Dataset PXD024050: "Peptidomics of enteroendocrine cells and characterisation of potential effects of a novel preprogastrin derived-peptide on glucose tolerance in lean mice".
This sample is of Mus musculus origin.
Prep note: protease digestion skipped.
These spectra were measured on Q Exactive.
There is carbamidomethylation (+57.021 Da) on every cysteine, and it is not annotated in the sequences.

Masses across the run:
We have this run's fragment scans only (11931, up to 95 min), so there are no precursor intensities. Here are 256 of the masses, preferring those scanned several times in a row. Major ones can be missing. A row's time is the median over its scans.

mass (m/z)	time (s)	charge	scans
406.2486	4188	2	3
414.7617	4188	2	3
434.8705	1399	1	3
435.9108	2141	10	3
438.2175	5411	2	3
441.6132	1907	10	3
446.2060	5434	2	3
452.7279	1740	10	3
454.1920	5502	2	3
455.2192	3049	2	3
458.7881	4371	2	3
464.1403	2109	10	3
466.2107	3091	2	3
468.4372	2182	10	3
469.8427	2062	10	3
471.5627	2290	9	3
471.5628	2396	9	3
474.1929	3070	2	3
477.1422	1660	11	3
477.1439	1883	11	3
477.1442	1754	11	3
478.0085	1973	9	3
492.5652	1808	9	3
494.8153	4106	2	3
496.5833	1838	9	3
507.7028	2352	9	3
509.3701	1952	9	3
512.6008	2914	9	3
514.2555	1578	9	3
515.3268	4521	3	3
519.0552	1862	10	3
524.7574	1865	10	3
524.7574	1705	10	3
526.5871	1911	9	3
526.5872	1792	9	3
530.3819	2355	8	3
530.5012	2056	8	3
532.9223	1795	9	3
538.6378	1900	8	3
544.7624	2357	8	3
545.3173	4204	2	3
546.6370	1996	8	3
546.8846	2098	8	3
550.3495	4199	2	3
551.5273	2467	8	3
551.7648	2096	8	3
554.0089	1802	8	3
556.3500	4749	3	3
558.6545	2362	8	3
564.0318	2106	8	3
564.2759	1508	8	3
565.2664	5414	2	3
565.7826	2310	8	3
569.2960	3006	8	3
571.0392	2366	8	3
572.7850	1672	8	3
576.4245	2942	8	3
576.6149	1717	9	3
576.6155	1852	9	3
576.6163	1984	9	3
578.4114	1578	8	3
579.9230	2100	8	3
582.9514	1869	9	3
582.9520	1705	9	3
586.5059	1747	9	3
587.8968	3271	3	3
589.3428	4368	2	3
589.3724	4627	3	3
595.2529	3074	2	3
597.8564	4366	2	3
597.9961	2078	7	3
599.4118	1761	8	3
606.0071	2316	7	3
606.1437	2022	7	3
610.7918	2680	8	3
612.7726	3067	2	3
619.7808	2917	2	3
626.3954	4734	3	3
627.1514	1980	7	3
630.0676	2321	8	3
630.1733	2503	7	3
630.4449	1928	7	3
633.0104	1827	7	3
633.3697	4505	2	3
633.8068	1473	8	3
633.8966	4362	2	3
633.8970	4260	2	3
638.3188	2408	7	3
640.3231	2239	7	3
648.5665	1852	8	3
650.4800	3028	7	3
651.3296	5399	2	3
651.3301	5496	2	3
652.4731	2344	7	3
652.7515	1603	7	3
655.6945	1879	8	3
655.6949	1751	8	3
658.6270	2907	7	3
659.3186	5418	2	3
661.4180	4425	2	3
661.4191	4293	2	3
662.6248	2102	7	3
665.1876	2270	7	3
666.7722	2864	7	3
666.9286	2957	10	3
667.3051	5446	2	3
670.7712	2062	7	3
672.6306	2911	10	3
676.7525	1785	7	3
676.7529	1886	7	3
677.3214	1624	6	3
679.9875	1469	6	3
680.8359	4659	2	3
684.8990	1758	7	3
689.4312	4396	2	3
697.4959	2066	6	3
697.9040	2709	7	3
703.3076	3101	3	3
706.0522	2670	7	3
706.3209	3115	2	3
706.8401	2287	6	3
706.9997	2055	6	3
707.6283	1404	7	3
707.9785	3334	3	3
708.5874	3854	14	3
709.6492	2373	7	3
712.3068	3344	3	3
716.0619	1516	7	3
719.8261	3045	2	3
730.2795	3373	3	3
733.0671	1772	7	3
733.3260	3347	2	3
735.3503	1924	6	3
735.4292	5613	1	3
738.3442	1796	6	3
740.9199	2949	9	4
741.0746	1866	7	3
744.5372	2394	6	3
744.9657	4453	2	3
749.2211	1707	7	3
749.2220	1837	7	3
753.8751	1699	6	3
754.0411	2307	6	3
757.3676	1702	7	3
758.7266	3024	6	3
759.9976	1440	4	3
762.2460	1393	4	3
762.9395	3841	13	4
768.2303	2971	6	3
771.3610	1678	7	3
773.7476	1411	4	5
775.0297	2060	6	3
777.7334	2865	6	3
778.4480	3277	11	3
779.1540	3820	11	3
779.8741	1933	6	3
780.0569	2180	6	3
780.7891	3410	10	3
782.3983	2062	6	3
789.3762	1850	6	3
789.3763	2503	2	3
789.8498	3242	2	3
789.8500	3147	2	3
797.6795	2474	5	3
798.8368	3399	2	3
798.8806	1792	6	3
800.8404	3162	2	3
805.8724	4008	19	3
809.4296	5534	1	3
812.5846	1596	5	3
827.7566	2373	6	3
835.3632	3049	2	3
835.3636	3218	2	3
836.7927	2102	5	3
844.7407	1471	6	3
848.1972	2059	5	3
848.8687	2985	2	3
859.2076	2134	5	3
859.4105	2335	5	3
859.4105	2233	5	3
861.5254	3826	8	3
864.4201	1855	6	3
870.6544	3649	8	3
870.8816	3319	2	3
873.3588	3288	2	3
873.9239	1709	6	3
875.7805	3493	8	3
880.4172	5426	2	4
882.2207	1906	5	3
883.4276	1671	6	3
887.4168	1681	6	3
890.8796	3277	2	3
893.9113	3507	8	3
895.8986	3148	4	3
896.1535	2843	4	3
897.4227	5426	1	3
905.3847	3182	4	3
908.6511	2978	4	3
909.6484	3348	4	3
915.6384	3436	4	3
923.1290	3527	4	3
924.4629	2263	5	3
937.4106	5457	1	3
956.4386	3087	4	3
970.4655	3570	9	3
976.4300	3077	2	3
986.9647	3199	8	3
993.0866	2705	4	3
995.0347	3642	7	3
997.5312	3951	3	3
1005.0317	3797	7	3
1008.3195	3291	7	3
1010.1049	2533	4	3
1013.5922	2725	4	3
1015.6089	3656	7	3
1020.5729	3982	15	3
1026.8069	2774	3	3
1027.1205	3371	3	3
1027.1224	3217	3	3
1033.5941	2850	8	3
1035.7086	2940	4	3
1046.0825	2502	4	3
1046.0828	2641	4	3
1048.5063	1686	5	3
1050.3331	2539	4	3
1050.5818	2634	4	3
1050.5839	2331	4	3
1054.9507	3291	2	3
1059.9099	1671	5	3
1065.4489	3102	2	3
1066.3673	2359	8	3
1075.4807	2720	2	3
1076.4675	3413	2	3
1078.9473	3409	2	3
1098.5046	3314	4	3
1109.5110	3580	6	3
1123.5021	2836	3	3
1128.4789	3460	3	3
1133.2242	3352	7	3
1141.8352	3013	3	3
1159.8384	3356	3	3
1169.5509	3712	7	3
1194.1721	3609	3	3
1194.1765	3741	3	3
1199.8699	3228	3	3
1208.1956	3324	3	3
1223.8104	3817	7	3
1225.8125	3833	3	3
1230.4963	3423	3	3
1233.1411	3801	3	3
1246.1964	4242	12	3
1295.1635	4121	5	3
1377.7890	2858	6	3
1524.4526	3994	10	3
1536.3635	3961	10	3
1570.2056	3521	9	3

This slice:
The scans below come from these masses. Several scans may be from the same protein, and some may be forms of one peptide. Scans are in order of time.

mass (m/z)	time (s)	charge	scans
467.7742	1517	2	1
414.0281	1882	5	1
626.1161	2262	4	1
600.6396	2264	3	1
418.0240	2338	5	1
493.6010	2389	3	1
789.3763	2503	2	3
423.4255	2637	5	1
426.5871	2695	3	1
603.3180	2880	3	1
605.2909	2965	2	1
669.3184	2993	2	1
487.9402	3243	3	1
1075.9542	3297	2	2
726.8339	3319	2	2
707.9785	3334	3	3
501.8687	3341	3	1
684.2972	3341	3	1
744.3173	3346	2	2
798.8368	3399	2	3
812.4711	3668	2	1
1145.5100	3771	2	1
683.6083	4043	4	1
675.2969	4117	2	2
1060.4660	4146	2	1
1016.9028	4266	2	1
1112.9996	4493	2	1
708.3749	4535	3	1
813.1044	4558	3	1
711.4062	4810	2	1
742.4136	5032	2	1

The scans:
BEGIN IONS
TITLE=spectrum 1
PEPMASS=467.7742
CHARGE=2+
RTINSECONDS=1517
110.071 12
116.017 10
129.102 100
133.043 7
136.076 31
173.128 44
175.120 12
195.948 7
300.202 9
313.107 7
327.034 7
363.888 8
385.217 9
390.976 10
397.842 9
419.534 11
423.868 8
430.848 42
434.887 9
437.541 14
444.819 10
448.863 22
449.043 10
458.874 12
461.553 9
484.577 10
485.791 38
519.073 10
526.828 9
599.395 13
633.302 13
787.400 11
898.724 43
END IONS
Identified fragments: no ion series assigned
Potential peptides: unassigned

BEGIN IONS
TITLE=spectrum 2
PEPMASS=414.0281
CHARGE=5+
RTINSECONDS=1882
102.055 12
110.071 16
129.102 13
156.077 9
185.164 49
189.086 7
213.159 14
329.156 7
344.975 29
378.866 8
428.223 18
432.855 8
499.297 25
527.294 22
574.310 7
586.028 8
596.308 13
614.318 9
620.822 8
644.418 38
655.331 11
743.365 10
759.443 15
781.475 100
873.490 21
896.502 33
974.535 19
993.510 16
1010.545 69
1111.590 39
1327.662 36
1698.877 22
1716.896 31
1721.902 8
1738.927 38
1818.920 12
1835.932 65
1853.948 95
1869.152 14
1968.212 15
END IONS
Identified fragments:
m/z 156.077: y1
m/z 781.475: y6
m/z 896.502: y7
m/z 1010.545: y8
m/z 1111.590: y9
m/z 620.822: y10++
m/z 1327.662: y11
m/z 1738.927: y15
m/z 1853.948: y16
m/z 213.159: b2
m/z 993.510: y8-NH3
m/z 655.331: y11-H2O++
m/z 1721.902: y15-NH3
m/z 1835.932: y16-H2O
m/z 185.164: a2
m/z 329.156: int DGR
m/z 428.223: int VDGR
m/z 102.055: immonium E
m/z 110.071: immonium H
Potential peptides: {"IVDGRVVSETNDTRVLRH": "99%"}

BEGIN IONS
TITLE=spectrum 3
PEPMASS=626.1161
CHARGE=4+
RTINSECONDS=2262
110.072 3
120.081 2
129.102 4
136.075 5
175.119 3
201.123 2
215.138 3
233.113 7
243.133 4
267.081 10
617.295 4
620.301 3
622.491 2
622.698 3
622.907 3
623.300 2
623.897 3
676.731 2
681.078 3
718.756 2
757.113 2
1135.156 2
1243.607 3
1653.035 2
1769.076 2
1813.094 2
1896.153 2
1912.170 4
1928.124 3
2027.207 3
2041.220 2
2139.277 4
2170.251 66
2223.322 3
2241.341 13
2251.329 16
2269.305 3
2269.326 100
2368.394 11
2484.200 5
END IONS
Identified fragments:
m/z 233.113: y2
m/z 243.133: b2
m/z 617.295: b5
m/z 1813.094: b15
m/z 1912.170: b16
m/z 2041.220: b17
m/z 681.078: b17+++
m/z 2170.251: b18
m/z 2269.326: b19
m/z 1135.156: b19++
m/z 757.113: b19+++
m/z 2368.394: b20
m/z 2251.329: b19-H2O
m/z 215.138: a2
m/z 2241.341: a19
m/z 201.123: int TV
Potential peptides: {"LEMKDIKKTRKIKTVVEEVVD": "90%"}

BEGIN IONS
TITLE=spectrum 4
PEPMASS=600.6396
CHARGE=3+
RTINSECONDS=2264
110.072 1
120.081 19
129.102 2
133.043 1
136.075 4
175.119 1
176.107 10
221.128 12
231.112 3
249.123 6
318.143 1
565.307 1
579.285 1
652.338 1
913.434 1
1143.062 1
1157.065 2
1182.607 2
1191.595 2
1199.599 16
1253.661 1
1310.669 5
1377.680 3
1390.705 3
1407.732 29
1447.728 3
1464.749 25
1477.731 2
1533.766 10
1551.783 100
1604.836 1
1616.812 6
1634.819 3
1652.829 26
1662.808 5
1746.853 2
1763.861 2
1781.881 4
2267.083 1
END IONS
Identified fragments:
m/z 565.307: y5
m/z 652.338: y6
m/z 913.434: y9
m/z 1253.661: y12
m/z 1310.669: y13
m/z 1407.732: y14
m/z 1464.749: y15
m/z 1551.783: y16
m/z 1652.829: y17
m/z 249.123: b2
m/z 1390.705: y14-NH3
m/z 1447.728: y15-NH3
m/z 1533.766: y16-H2O
m/z 1634.819: y17-H2O
m/z 231.112: b2-H2O
m/z 318.143: b3-H2O
m/z 221.128: a2
m/z 120.081: immonium F
Potential peptides: {"FTSGPGARISSSSFSRVG": "99%"}

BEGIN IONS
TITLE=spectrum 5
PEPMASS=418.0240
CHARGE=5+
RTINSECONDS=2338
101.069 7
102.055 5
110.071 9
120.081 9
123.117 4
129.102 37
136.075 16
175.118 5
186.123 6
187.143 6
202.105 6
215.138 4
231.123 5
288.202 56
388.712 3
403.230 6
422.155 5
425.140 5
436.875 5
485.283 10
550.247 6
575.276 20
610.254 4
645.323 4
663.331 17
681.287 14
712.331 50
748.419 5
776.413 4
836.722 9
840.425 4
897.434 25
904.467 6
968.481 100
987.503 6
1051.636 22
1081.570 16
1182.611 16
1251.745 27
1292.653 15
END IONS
Identified fragments:
m/z 175.118: y1
m/z 288.202: y2
m/z 403.230: y3
m/z 575.276: y5
m/z 712.331: y6
m/z 840.425: y7
m/z 968.481: y9
m/z 1081.570: y10
m/z 1182.611: y11
m/z 663.331: b5
m/z 776.413: b6
m/z 388.712: b6++
m/z 904.467: b7
m/z 1292.653: y12-H2O
m/z 645.323: b5-H2O
m/z 987.503: b8-H2O
m/z 748.419: a6
m/z 186.123: int GK
m/z 187.143: int TL-CO
m/z 215.138: int TL
m/z 422.155: int YEE
m/z 425.140: int HGDD
m/z 550.247: int KYEE
m/z 101.069: immonium Q
m/z 102.055: immonium E
m/z 110.071: immonium H
m/z 136.075: immonium Y
Potential peptides: {"IKYEELQTLAGKHGDDLR": "99%"}

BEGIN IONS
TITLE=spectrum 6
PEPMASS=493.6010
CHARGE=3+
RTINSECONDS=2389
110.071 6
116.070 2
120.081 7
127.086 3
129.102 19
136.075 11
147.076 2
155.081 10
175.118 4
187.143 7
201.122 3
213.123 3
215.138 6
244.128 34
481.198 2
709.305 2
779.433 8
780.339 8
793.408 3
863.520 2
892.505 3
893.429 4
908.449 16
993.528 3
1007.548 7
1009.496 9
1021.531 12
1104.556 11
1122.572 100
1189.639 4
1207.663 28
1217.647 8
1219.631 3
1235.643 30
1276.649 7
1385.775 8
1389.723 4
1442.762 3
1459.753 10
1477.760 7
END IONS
Identified fragments:
m/z 147.076: y2
m/z 244.128: y3
m/z 215.138: b2
m/z 779.433: b7
m/z 1007.548: b9
m/z 1122.572: b10
m/z 1389.723: b13
m/z 1104.556: b10-H2O
m/z 1217.647: b11-H2O
m/z 187.143: a2
m/z 127.086: int PG-CO
m/z 155.081: int PG
m/z 481.198: int HLDD
m/z 110.071: immonium H
Potential peptides: {"LTKAVEHLDDLPGA": "99%"}

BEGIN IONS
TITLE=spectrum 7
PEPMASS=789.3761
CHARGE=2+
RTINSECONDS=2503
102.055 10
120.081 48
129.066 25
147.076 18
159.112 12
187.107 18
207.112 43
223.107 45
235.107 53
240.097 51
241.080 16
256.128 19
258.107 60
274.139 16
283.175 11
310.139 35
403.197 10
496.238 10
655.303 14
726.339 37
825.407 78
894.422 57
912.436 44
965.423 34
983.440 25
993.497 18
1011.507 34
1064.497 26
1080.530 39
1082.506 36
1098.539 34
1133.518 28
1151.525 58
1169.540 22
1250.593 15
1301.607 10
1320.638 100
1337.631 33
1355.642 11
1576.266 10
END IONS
Identified fragments:
m/z 223.107: y2
m/z 310.139: y3
m/z 496.238: y5
m/z 1320.638: y13
m/z 258.107: b2
m/z 983.440: b9
m/z 1082.506: b10
m/z 1169.540: b11
m/z 1355.642: b13
m/z 240.097: b2-H2O
m/z 241.080: b2-NH3
m/z 965.423: b9-H2O
m/z 1064.497: b10-H2O
m/z 1151.525: b11-H2O
m/z 1250.593: b12-H2O
m/z 1337.631: b13-H2O
m/z 102.055: a1
m/z 159.112: int VS-CO
m/z 187.107: int VS
m/z 207.112: int SF-CO
m/z 235.107: int SF
m/z 256.128: int SVS-H2O
m/z 274.139: int SVS
m/z 283.175: int PGK
m/z 655.303: int PGKEDQ
m/z 120.081: immonium F
Potential peptides: {"EQPGKEDQAVSVSFG": "90%"}

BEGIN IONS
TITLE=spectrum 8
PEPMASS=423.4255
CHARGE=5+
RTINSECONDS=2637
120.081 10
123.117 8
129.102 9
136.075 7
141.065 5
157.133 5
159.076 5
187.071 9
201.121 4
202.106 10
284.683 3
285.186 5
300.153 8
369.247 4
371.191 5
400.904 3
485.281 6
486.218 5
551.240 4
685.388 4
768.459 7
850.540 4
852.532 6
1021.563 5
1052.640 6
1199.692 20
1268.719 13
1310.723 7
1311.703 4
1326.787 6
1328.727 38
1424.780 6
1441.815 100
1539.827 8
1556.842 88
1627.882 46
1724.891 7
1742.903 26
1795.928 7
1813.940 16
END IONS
Identified fragments:
m/z 1199.692: y9
m/z 1328.727: y10
m/z 1441.815: y11
m/z 1556.842: y12
m/z 1627.882: y13
m/z 1742.903: y14
m/z 1813.940: y15
m/z 300.153: b3
m/z 371.191: b4
m/z 486.218: b5
m/z 1052.640: y8-H2O
m/z 1310.723: y10-H2O
m/z 1311.703: y10-NH3
m/z 1424.780: y11-NH3
m/z 1539.827: y12-NH3
m/z 1724.891: y14-H2O
m/z 1795.928: y15-H2O
m/z 157.133: a2
m/z 159.076: int AD-CO
m/z 187.071: int AD
Potential peptides: {"LADADADLEERLKNLRRD": "90%"}

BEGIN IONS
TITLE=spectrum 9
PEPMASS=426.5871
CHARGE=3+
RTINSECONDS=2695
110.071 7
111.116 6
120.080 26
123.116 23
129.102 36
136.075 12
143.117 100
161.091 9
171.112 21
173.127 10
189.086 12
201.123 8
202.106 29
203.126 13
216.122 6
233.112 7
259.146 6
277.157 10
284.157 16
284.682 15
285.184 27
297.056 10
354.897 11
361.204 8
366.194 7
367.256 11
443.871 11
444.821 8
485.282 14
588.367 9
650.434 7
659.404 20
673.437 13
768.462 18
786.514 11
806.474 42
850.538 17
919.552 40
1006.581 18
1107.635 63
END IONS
Identified fragments:
m/z 233.112: y2
m/z 361.204: y3
m/z 588.367: y5
m/z 659.404: y6
m/z 806.474: y7
m/z 919.552: y8
m/z 1006.581: y9
m/z 1107.635: y10
m/z 171.112: b2
m/z 143.117: a2
m/z 161.091: int TS-CO
m/z 173.127: int VT-CO
m/z 189.086: int TS
m/z 201.123: int VT
m/z 120.080: immonium F
Potential peptides: {"AVTSLFAKVKVD": "99%"}

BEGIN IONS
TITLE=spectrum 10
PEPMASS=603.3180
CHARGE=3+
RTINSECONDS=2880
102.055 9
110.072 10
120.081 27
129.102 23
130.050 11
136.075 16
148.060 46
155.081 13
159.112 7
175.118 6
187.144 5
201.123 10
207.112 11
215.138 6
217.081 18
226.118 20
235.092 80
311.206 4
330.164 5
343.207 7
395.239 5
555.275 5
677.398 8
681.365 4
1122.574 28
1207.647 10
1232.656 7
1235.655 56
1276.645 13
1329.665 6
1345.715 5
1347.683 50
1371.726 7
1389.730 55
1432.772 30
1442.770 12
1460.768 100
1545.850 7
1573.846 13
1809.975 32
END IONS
Relative to scan 6, the neutral mass is about 329.15 Da heavier. The peaks in common include that scan's b2, b10 and b13.
Identified fragments:
m/z 148.060: y1
m/z 235.092: y2
m/z 215.138: b2
m/z 1122.574: b10
m/z 1235.655: b11
m/z 1389.730: b13
m/z 1460.768: b14
m/z 1573.846: b15
m/z 130.050: y1-H2O
m/z 217.081: y2-H2O
m/z 330.164: y3-H2O
m/z 555.275: y6-H2O
m/z 1371.726: b13-H2O
m/z 1442.770: b14-H2O
m/z 187.144: a2
m/z 1432.772: a14
m/z 1545.850: a15
m/z 155.081: int PG
m/z 201.123: int LS
m/z 226.118: int PGA
m/z 102.055: immonium E
m/z 110.072: immonium H
Potential peptides: {"LTKAVEHLDDLPGALSE": "90%"}

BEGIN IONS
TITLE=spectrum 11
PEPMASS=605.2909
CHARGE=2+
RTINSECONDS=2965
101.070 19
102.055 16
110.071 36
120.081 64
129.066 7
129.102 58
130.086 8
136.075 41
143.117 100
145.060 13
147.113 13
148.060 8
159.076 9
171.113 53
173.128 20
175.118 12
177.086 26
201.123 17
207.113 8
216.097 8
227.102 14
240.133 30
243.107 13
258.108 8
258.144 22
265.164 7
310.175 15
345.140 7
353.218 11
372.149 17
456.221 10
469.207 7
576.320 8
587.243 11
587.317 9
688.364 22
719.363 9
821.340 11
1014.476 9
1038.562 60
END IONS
Identified fragments:
m/z 177.086: y2
m/z 171.113: b2
m/z 258.144: b3
m/z 719.363: b8
m/z 159.076: y2-H2O
m/z 216.097: y3-H2O
m/z 345.140: y4-H2O
m/z 587.243: y7-H2O
m/z 821.340: y9-H2O
m/z 240.133: b3-H2O
m/z 353.218: b4-H2O
m/z 587.317: b6-H2O
m/z 143.117: a2
m/z 145.060: int GS
m/z 173.128: int SI-CO
m/z 201.123: int SI
m/z 243.107: int GGQ
m/z 258.108: int QE
m/z 372.149: int GGQE
m/z 101.070: immonium Q
m/z 102.055: immonium E
m/z 120.081: immonium F
Potential peptides: {"AVSISFGGQEGSA": "90%"}

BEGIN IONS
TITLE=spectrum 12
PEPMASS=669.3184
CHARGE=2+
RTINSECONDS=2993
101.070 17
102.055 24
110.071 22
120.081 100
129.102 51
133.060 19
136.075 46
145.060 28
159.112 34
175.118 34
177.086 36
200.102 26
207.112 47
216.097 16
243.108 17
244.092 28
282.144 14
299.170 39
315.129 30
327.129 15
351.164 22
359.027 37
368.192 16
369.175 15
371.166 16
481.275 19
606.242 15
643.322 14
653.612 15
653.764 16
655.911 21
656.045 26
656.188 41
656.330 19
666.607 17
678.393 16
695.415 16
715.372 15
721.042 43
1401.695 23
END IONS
Identified fragments:
m/z 177.086: y2
m/z 200.102: b2
m/z 299.170: b3
m/z 216.097: y3-H2O
m/z 282.144: b3-NH3
m/z 368.192: b4-H2O
m/z 369.175: b4-NH3
m/z 481.275: b5-H2O
m/z 715.372: b7-H2O
m/z 101.070: a1
m/z 243.108: int GGQ
m/z 315.129: int GQE
m/z 102.055: immonium E
m/z 120.081: immonium F
Potential peptides: {"QAVSISFGGQEGSA": "60%", "anything else": "40%"}

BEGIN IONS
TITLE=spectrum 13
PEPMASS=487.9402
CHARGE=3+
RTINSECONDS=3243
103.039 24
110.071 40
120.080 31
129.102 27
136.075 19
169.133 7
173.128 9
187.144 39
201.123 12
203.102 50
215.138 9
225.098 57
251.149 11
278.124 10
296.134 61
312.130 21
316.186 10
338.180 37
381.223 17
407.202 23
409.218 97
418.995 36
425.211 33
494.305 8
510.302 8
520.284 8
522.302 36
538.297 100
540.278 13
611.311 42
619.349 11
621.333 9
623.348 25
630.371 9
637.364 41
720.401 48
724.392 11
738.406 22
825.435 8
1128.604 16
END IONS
Identified fragments:
m/z 203.102: y2
m/z 316.186: y3
m/z 540.278: y5
m/z 611.311: y6
m/z 724.392: y7
m/z 825.435: y8
m/z 619.349: y12++
m/z 225.098: b2
m/z 312.130: b3
m/z 425.211: b4
m/z 538.297: b5
m/z 637.364: b6
m/z 738.406: b7
m/z 510.302: y10-H2O++
m/z 407.202: b4-H2O
m/z 520.284: b5-H2O
m/z 720.401: b7-H2O
m/z 1128.604: b11-H2O
m/z 173.128: int SL-CO
m/z 187.144: int TL-CO
m/z 201.123: int SL
m/z 215.138: int TL
m/z 251.149: int HL
m/z 278.124: int ASH-H2O
m/z 296.134: int ASH
m/z 338.180: int HSL
m/z 409.218: int LASH
m/z 110.071: immonium H
Potential peptides: {"SHSLLVTLASHLPS": "99%"}

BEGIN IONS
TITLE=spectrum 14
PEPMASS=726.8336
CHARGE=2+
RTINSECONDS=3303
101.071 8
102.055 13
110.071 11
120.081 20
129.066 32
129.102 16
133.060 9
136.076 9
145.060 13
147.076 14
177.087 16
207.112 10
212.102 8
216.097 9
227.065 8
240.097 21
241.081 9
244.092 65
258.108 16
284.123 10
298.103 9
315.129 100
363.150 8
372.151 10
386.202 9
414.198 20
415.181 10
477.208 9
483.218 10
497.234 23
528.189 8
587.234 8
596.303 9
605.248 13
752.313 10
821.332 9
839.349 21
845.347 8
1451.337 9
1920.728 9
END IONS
Identified fragments:
m/z 177.087: y2
m/z 363.150: y4
m/z 605.248: y7
m/z 752.313: y8
m/z 839.349: y9
m/z 244.092: b2
m/z 315.129: b3
m/z 414.198: b4
m/z 821.332: y9-H2O
m/z 227.065: b2-NH3
m/z 298.103: b3-NH3
m/z 483.218: b5-H2O
m/z 596.303: b6-H2O
m/z 216.097: a2
m/z 386.202: a4
m/z 145.060: int GS
m/z 240.097: int QE-H2O
m/z 258.108: int QE
m/z 372.151: int GGQE
m/z 101.071: immonium Q
m/z 102.055: immonium E
m/z 120.081: immonium F
Potential peptides: {"DQAVSISFGGQEGSA": "99%"}

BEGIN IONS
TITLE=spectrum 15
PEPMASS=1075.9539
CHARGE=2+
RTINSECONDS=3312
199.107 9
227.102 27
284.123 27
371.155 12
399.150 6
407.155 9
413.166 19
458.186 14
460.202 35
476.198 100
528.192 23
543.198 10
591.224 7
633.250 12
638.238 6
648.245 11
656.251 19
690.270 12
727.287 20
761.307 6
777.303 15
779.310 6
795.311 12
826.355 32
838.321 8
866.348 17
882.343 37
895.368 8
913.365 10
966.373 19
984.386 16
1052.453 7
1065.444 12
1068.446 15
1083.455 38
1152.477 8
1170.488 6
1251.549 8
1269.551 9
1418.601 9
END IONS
Identified fragments:
m/z 476.198: y5
m/z 591.224: y6
m/z 648.245: y7
m/z 795.311: y8
m/z 882.343: y9
m/z 1068.446: y11
m/z 984.386: b9
m/z 1083.455: b10
m/z 1170.488: b11
m/z 1269.551: b12
m/z 458.186: y5-H2O
m/z 777.303: y8-H2O
m/z 966.373: b9-H2O
m/z 1065.444: b10-H2O
m/z 1152.477: b11-H2O
m/z 1251.549: b12-H2O
m/z 199.107: int PE-CO
m/z 227.102: int PE
m/z 284.123: int PGE
m/z 371.155: int PEGS
m/z 399.150: int GDPE
m/z 407.155: int SFGD
m/z 413.166: int PGEE
m/z 528.192: int PGEED
m/z 656.251: int PGEEDQ
Potential peptides: {"EQPGEEDQAVSVSFGDPEGSS": "80%", "EQPGEDEQAVSVSFGDPEGSS": "5%"}

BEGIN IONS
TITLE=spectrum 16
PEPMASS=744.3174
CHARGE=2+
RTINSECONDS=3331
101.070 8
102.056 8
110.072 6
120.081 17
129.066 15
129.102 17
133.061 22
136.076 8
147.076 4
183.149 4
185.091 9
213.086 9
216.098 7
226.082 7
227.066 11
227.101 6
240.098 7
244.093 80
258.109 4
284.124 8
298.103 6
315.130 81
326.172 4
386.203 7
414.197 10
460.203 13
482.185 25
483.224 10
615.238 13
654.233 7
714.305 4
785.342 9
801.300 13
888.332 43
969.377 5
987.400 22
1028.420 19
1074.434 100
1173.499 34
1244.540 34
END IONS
Identified fragments:
m/z 785.342: y7
m/z 987.400: y9
m/z 1074.434: y10
m/z 216.098: b2
m/z 414.197: b4
m/z 483.224: b5-H2O
m/z 386.203: a4
m/z 136.076: immonium Y
Potential peptides: {"TNPTSSDSYSDRAS": "90%"}

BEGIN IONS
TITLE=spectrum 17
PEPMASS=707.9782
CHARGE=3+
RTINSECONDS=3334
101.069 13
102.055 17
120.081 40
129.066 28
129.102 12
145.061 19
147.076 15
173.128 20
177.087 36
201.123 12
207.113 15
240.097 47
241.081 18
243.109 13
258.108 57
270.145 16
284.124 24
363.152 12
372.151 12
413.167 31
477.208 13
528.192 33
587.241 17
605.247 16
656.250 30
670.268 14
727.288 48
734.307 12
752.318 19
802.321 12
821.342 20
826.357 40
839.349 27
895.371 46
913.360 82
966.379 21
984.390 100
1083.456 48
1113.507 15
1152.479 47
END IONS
Against scan 14, this peptide measures about 669.26 Da heavier. Recurring here: that scan's y2, y4, y7, y8 and y9. Shifted by that mass: scan 14's b2 to 913.360 (b8 here), b3 to 984.390 (b9 here), b4 to 1083.456 (b10 here).
Identified fragments:
m/z 177.087: y2
m/z 363.152: y4
m/z 605.247: y7
m/z 752.318: y8
m/z 839.349: y9
m/z 258.108: b2
m/z 670.268: b6
m/z 913.360: b8
m/z 984.390: b9
m/z 1083.456: b10
m/z 587.241: y7-H2O
m/z 734.307: y8-H2O
m/z 821.342: y9-H2O
m/z 240.097: b2-H2O
m/z 241.081: b2-NH3
m/z 966.379: b9-H2O
m/z 1152.479: b11-H2O
m/z 102.055: a1
m/z 145.061: int GS
m/z 173.128: int SI-CO
m/z 201.123: int SI
m/z 243.109: int GGQ
m/z 284.124: int PGE
m/z 372.151: int GGQE
m/z 413.167: int PGEE
m/z 528.192: int PGEED
m/z 656.250: int PGEEDQ
m/z 120.081: immonium F
Potential peptides: {"EQPGEEDQAVSISFGGQEGSA": "99%"}

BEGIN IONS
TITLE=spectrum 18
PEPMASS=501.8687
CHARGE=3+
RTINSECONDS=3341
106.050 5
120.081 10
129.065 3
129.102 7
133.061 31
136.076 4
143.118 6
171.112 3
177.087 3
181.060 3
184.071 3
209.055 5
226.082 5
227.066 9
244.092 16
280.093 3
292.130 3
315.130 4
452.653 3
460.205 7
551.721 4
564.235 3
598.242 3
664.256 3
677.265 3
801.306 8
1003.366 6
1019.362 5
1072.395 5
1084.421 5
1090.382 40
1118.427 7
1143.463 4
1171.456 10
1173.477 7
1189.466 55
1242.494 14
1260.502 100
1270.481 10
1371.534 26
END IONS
Identified fragments:
m/z 1173.477: y12
m/z 1260.502: y13
m/z 129.065: b2
m/z 244.092: b3
m/z 1242.494: b13
m/z 664.256: y7-H2O
m/z 1084.421: y11-H2O
m/z 226.082: b3-H2O
m/z 292.130: int YAG
m/z 136.076: immonium Y
Potential peptides: {"GADSAEYAGSSVM(ox)AGD": "55%", "QDALGMDPMMEHE": "15%", "anything else": "30%"}

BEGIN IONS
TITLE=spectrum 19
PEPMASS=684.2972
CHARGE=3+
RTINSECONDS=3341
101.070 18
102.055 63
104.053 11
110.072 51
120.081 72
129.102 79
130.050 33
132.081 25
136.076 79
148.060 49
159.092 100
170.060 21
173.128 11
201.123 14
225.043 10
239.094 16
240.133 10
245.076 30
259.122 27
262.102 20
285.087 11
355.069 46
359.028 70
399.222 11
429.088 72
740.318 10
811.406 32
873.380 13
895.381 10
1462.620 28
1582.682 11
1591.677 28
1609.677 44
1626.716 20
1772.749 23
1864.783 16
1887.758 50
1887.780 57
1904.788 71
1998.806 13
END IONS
Identified fragments:
m/z 148.060: y1
m/z 262.102: y2
m/z 1864.783: y14
m/z 740.318: b11++
m/z 1626.716: b12
m/z 895.381: b13++
m/z 130.050: y1-H2O
m/z 245.076: y2-NH3
m/z 1462.620: b11-NH3
m/z 1609.677: b12-NH3
m/z 1772.749: b13-NH3
m/z 102.055: immonium E
m/z 104.053: immonium M
m/z 110.072: immonium H
m/z 120.081: immonium F
m/z 136.076: immonium Y
m/z 159.092: immonium W
Potential peptides: {"WDDMEKIWHHTFYNE": "90%"}

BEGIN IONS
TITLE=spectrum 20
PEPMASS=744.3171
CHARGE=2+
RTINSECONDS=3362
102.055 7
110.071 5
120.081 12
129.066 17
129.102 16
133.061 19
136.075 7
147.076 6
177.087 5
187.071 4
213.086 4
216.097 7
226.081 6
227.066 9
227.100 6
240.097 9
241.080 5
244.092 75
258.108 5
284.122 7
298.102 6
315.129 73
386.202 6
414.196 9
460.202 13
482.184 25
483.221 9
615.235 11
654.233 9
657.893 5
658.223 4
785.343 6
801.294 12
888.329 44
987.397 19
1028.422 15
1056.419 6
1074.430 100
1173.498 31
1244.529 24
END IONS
The same precursor as scan 16. Shared peaks include that scan's b2, b4, y7, y9 and y10.
Identified fragments:
m/z 177.087: y2
m/z 785.343: y7
m/z 987.397: y9
m/z 1074.430: y10
m/z 216.097: b2
m/z 414.196: b4
m/z 1056.419: y10-H2O
m/z 483.221: b5-H2O
m/z 386.202: a4
m/z 136.075: immonium Y
Potential peptides: {"TNPTSSDSYSDRAS": "90%"}

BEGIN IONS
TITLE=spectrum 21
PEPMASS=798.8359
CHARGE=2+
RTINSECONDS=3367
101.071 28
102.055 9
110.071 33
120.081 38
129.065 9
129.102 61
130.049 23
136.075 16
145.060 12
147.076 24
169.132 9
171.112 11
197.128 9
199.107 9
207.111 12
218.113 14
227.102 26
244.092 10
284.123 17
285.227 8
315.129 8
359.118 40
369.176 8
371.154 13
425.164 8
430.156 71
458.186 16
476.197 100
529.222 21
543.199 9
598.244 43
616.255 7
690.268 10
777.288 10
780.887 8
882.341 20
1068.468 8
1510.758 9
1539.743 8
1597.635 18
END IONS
Identified fragments:
m/z 476.197: y5
m/z 882.341: y9
m/z 359.118: b3
m/z 430.156: b4
m/z 529.222: b5
m/z 616.255: b6
m/z 458.186: y5-H2O
m/z 598.244: b6-H2O
m/z 145.060: int GS
m/z 171.112: int AV
m/z 199.107: int PE-CO
m/z 227.102: int PE
m/z 244.092: int DQ
m/z 284.123: int PEG
m/z 315.129: int DQA
m/z 371.154: int PEGS
m/z 101.071: immonium Q
m/z 102.055: immonium E
m/z 120.081: immonium F
Potential peptides: {"DDQAVSVSFGDPEGSS": "90%"}

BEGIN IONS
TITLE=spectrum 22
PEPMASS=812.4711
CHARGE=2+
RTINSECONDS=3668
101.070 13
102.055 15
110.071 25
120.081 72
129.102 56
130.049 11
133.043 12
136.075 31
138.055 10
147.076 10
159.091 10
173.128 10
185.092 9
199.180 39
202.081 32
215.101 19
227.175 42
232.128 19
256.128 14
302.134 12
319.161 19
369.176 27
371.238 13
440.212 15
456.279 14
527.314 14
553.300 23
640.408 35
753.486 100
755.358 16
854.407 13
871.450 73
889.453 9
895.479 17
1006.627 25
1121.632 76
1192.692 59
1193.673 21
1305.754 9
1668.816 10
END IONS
Identified fragments:
m/z 232.128: y2
m/z 319.161: y3
m/z 871.450: y9
m/z 227.175: b2
m/z 640.408: b6
m/z 753.486: b7
m/z 1006.627: b10
m/z 1192.692: b12
m/z 215.101: y2-NH3
m/z 302.134: y3-NH3
m/z 199.180: a2
m/z 202.081: int SN
m/z 369.176: int PGVD
m/z 440.212: int PGVDA
m/z 553.300: int PGVDAL
m/z 102.055: immonium E
Potential peptides: {"LLEGKVLPGVDALSNV": "90%"}

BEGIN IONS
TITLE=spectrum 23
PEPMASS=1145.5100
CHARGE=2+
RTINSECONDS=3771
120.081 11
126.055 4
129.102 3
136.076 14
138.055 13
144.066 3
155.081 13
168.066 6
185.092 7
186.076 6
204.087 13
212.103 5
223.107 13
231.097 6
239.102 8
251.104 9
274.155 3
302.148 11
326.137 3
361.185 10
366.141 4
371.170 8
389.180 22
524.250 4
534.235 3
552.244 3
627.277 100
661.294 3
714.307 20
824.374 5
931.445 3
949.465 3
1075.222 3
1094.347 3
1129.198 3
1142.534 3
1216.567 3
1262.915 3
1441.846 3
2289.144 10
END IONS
Identified fragments:
m/z 239.102: y2
m/z 326.137: y3
m/z 627.277: y6
m/z 714.307: y7
m/z 824.374: b9
m/z 185.092: b2-H2O
m/z 155.081: int PG
m/z 223.107: int YS-CO
m/z 251.104: int YS
m/z 302.148: int PGF
m/z 389.180: int SPGF
m/z 552.244: int PGFSY
m/z 120.081: immonium F
m/z 136.076: immonium Y
Potential peptides: {"TTSGYSGGLSSSYGGLTSPGFSYG": "60%", "anything else": "40%"}

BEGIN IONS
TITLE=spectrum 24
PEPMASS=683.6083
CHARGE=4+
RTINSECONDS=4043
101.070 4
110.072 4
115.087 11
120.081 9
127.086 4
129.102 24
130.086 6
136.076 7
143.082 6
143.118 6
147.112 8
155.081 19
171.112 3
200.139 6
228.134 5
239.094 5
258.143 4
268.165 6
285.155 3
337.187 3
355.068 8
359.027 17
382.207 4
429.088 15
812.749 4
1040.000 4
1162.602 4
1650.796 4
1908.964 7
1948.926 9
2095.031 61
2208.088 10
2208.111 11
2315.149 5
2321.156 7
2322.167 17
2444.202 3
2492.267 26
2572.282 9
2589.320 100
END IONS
Identified fragments:
m/z 147.112: y1
m/z 1908.964: y15
m/z 2095.031: y17
m/z 2208.111: y18
m/z 2322.167: y19
m/z 2492.267: y21
m/z 2589.320: y22
m/z 143.082: b2
m/z 129.102: y1-H2O
m/z 130.086: y1-NH3
m/z 258.143: y2-NH3
m/z 2572.282: y22-NH3
m/z 115.087: a2
m/z 127.086: int PG-CO
m/z 143.118: int GL-CO
m/z 155.081: int PG
m/z 171.112: int GL
m/z 200.139: int LN-CO
m/z 228.134: int LN
m/z 268.165: int PGL
m/z 285.155: int GLN
m/z 382.207: int PGLN
m/z 101.070: immonium Q
m/z 136.076: immonium Y
Potential peptides: {"AAPGLNLGEIMNEMRQRYEVLAQK": "90%"}

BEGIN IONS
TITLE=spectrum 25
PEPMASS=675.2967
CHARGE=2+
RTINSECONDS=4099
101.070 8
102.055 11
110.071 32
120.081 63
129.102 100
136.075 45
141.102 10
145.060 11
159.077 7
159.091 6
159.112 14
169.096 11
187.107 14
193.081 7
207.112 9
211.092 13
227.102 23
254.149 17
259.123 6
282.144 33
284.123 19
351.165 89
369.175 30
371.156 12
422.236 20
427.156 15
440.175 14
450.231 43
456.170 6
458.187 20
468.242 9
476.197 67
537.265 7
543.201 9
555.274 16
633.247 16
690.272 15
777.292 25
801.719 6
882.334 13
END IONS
Relative to scan 21, the neutral mass is about 247.08 Da lighter. Recurring here: scan 21's y5. Shifted by that mass: scan 21's b5 to 282.144 (b3 here), b6 to 369.175 (b4 here).
Identified fragments:
m/z 193.081: y2
m/z 476.197: y5
m/z 282.144: b3
m/z 369.175: b4
m/z 468.242: b5
m/z 555.274: b6
m/z 458.187: y5-H2O
m/z 351.165: b4-H2O
m/z 450.231: b5-H2O
m/z 537.265: b6-H2O
m/z 254.149: a3
m/z 145.060: int GS
m/z 159.112: int VS-CO
m/z 169.096: int VS-H2O
m/z 187.107: int VS
m/z 227.102: int PE
m/z 284.123: int PEG
m/z 371.156: int PEGS
m/z 101.070: immonium Q
m/z 102.055: immonium E
m/z 120.081: immonium F
Potential peptides: {"(pyro)-QAVSVSFGDPEGSS": "90%"}

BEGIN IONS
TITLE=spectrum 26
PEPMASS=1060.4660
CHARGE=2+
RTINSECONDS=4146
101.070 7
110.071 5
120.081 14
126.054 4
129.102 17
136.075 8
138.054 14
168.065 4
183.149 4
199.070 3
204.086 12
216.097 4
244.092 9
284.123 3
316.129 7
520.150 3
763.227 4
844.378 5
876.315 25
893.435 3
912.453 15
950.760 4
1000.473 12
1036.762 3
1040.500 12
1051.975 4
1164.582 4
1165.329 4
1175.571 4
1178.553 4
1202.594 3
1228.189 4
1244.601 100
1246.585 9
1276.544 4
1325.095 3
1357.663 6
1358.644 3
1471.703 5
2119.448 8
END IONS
Identified fragments:
m/z 844.378: y7
m/z 1000.473: y8
m/z 1244.601: y10
m/z 1357.663: y11
m/z 1471.703: y12
m/z 520.150: b5
m/z 763.227: b7
m/z 876.315: b8
m/z 1276.544: b11
m/z 316.129: y2-NH3
m/z 216.097: int EN-CO
m/z 244.092: int EN
m/z 284.123: int PEG
m/z 101.070: immonium Q
m/z 120.081: immonium F
Potential peptides: {"DDSDSENLPFRPEGLDQW": "90%"}

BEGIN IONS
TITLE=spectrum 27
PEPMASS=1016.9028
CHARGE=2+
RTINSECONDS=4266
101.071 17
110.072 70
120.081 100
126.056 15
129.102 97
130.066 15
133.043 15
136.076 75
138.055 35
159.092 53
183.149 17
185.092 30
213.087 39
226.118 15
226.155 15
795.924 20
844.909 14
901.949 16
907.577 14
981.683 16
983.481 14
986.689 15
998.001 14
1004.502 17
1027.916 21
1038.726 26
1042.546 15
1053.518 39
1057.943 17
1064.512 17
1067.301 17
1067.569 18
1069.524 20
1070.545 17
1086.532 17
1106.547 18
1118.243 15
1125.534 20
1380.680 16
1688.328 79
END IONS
Identified fragments: no ion series assigned
Potential peptides: unidentified

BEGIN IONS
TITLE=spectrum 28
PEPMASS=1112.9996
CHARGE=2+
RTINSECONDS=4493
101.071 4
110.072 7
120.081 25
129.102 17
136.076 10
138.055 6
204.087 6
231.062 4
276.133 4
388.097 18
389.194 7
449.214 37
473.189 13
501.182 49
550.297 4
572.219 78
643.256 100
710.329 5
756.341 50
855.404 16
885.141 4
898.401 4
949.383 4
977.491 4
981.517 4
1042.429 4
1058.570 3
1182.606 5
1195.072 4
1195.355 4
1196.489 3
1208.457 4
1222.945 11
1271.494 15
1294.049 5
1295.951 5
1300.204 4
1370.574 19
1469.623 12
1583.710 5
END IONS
Identified fragments:
m/z 550.297: y6
m/z 710.329: y7
m/z 898.401: y9
m/z 1042.429: y11
m/z 1271.494: y13
m/z 1370.574: y14
m/z 1469.623: y15
m/z 388.097: b3
m/z 501.182: b4
m/z 572.219: b5
m/z 643.256: b6
m/z 756.341: b7
m/z 855.404: b8
m/z 276.133: y3-H2O
m/z 473.189: a4
m/z 231.062: int DD
m/z 120.081: immonium F
Potential peptides: {"(ac)-DDDIAALVVDNGSGMCKAGFAG": "99%"}

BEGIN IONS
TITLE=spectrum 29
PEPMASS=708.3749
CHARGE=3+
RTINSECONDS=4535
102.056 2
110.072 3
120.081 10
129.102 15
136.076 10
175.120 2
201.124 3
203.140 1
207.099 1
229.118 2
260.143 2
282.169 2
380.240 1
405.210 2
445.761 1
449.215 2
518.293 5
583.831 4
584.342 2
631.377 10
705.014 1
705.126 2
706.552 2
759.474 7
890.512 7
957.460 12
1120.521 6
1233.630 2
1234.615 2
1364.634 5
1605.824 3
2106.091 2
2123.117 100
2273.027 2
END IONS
Identified fragments:
m/z 175.120: y1
m/z 405.210: y3
m/z 518.293: y4
m/z 631.377: y5
m/z 759.474: y6
m/z 380.240: y6++
m/z 890.512: y7
m/z 445.761: y7++
m/z 583.831: y9++
m/z 229.118: b2
m/z 957.460: b9
m/z 1120.521: b10
m/z 1233.630: b11
m/z 1364.634: b12
m/z 1605.824: b14
m/z 201.124: a2
m/z 2123.117: p
m/z 102.056: immonium E
m/z 136.076: immonium Y
Potential peptides: {"DLAGRDLTDYLMKILTER": "99%"}

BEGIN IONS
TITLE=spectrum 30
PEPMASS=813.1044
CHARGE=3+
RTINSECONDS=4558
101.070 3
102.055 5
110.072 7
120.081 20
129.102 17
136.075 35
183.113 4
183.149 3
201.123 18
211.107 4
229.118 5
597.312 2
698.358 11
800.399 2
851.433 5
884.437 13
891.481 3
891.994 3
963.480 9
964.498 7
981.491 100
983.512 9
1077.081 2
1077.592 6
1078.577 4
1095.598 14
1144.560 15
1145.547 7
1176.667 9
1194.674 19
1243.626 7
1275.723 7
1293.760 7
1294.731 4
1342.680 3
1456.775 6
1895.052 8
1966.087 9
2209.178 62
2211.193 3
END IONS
Identified fragments:
m/z 597.312: y4
m/z 698.358: y5
m/z 884.437: y6
m/z 981.491: y7
m/z 1144.560: y8
m/z 1243.626: y9
m/z 1342.680: y10
m/z 891.481: y14++
m/z 1895.052: y15
m/z 1966.087: y16
m/z 2209.178: y19
m/z 229.118: b2
m/z 1095.598: b11
m/z 1194.674: b12
m/z 1293.760: b13
m/z 963.480: y7-H2O
m/z 211.107: b2-H2O
m/z 851.433: b9-H2O
m/z 964.498: b10-H2O
m/z 1077.592: b11-H2O
m/z 1078.577: b11-NH3
m/z 1176.667: b12-H2O
m/z 1275.723: b13-H2O
m/z 102.055: a1
m/z 201.123: a2
m/z 101.070: immonium Q
m/z 120.081: immonium F
m/z 136.075: immonium Y
Potential peptides: {"EVGGEALGRLLVVYPWTQRFF": "99%"}

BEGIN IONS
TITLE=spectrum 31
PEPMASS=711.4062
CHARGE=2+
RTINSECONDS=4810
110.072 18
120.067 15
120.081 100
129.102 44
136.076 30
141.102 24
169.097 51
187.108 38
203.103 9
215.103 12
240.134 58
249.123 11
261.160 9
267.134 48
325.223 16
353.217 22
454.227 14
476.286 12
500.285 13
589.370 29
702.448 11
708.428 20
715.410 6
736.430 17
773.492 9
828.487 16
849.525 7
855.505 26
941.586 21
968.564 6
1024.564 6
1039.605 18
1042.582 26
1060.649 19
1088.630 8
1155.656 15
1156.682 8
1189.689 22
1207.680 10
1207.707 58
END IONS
Identified fragments:
m/z 120.067: y1
m/z 267.134: y2
m/z 708.428: y6
m/z 855.505: y7
m/z 968.564: y8
m/z 1039.605: y9
m/z 1207.707: y11
m/z 215.103: b2
m/z 454.227: b5
m/z 1042.582: b10
m/z 1155.656: b11
m/z 249.123: y2-H2O
m/z 476.286: y8-NH3++
m/z 1189.689: y11-H2O
m/z 1024.564: b10-H2O
m/z 187.108: a2
m/z 141.102: int PA-CO
m/z 169.097: int PA
m/z 240.134: int PAA
m/z 261.160: int LF
m/z 353.217: int PAAL
m/z 500.285: int PAALF
m/z 120.081: immonium F
Potential peptides: {"DVPAALFSKLLFT": "99%"}

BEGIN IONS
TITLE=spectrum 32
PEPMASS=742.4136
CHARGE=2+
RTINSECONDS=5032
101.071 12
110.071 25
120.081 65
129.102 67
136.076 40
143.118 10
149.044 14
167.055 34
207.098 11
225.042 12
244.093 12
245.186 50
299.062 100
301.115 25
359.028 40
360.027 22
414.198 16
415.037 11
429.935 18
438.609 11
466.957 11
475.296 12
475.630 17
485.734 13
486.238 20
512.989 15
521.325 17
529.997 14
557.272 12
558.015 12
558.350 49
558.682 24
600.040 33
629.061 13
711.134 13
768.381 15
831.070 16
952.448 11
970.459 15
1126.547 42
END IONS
Identified fragments:
m/z 245.186: y2
m/z 244.093: b2
m/z 301.115: b3
m/z 414.198: b4
m/z 768.381: b8
m/z 970.459: b10
m/z 1126.547: b12
m/z 952.448: b10-H2O
m/z 101.071: a1
m/z 486.238: int PTVGM
m/z 557.272: int PTVGMA
Potential peptides: {"QDGIPTVGMAVGILL": "99%"}

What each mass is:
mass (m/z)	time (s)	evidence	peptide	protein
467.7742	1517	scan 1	unknown	-
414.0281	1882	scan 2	IVDGRVVSETNDTRVLRH	Krt18 (or a close relative)
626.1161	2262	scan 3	LEMKDIKKTRKIKTVVEEVVD	Krt20 (or a close relative)
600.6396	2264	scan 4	FTSGPGARISSSSFSRVG	Krt8 (or a close relative)
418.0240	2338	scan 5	IKYEELQTLAGKHGDDLR	Krt8 (or a close relative)
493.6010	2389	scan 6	LTKAVEHLDDLPGA	HBA of Bos taurus (or a close relative), a contaminant
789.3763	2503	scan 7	EQPGKEDQAVSVSFG	-
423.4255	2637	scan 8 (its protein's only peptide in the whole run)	LADADADLEERLKNLRRD	Chmp2a (rests on one peptide)
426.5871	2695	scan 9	AVTSLFAKVKVD	Hemoglobin fetal subunit beta (P02081) of Bos taurus (or a close relative), a contaminant
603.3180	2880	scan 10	LTKAVEHLDDLPGALSE	HBA of Bos taurus (or a close relative), a contaminant
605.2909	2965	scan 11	AVSISFGGQEGSA	Defa4 (or a close relative)
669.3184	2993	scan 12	QAVSISFGGQEGSA (uncertain)	Defa4 (or a close relative), if the peptide is right
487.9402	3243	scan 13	SHSLLVTLASHLPS	HBA of Bos taurus (or a close relative), a contaminant
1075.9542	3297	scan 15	EQPGEEDQAVSVSFGDPEGSS (uncertain)	Defa9, if the peptide is right
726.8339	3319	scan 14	DQAVSISFGGQEGSA	Defa4 (or a close relative)
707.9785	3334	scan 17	EQPGEEDQAVSISFGGQEGSA	Defa4 (or a close relative)
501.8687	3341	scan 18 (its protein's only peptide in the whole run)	GADSAEYAGSSVM(ox)AGD (uncertain)	cDNA sequence CK137956 (B1AYM9), if the peptide is right (rests on one peptide)
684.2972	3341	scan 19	WDDMEKIWHHTFYNE	Actb (or a close relative)
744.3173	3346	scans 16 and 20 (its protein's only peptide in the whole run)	TNPTSSDSYSDRAS	Ppp1r12b (rests on one peptide)
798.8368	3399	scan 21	DDQAVSVSFGDPEGSS	Defa7 (or a close relative)
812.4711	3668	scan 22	LLEGKVLPGVDALSNV	Pgk1
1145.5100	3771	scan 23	TTSGYSGGLSSSYGGLTSPGFSYG (uncertain)	Krt8 (or a close relative), if the peptide is right
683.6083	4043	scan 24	AAPGLNLGEIMNEMRQRYEVLAQK	Krt20 (or a close relative)
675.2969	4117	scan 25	(pyro)-QAVSVSFGDPEGSS	Defa9 (or a close relative)
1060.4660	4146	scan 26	DDSDSENLPFRPEGLDQW	Pyy
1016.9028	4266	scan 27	unknown	-
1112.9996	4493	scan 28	(ac)-DDDIAALVVDNGSGMCKAGFAG	Actb
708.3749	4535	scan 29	DLAGRDLTDYLMKILTER	Actb (or a close relative)
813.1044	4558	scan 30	EVGGEALGRLLVVYPWTQRFF	Hemoglobin fetal subunit beta (P02081) of Bos taurus (or a close relative), a contaminant
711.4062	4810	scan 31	DVPAALFSKLLFT	Pyy
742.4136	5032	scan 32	QDGIPTVGMAVGILL	Cdh17

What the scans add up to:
- Scans 3 and 24: 2 peptides of Keratin, type I cytoskeletal 20 (Krt20, Q9D312). These scans cover residues 236-259 and 396-416 of its 431 residues.
- Scans 4 and 5: 2 peptides of Keratin, type II cytoskeletal 8 (Krt8, P11679). These scans cover residues 25-42 and 290-307 of its 490 residues. Scan 23 may belong here too.
- Scans 6, 10 and 13: 3 peptides of Hemoglobin subunit alpha (HBA, P01966, Bos taurus), a common contaminant. These scans cover residues 67-83 and 103-116 of its 142 residues.
- Scans 9 and 30: 2 peptides of Hemoglobin fetal subunit beta (P02081, Bos taurus), a common contaminant. These scans cover residues 9-41 of its 145 residues.
- Scans 11, 14 and 17: 3 peptides of Defensin alpha 4 (Defa4, P28311). These scans cover residues 33-53 of its 92 residues. Each could also come from a close relative. Scan 12 may belong here too.
- Scans 19, 28 and 29: 3 peptides of Actin, cytoplasmic 1 (Actb, P60710). These scans cover residues 2-23, 79-93 and 179-196 of its 375 residues. 2 of the peptides could also come from a close relative.
- Scans 26 and 31: 2 peptides of Peptide YY (Pyy, Q9EPS2). These scans cover residues 68-98 of its 98 residues.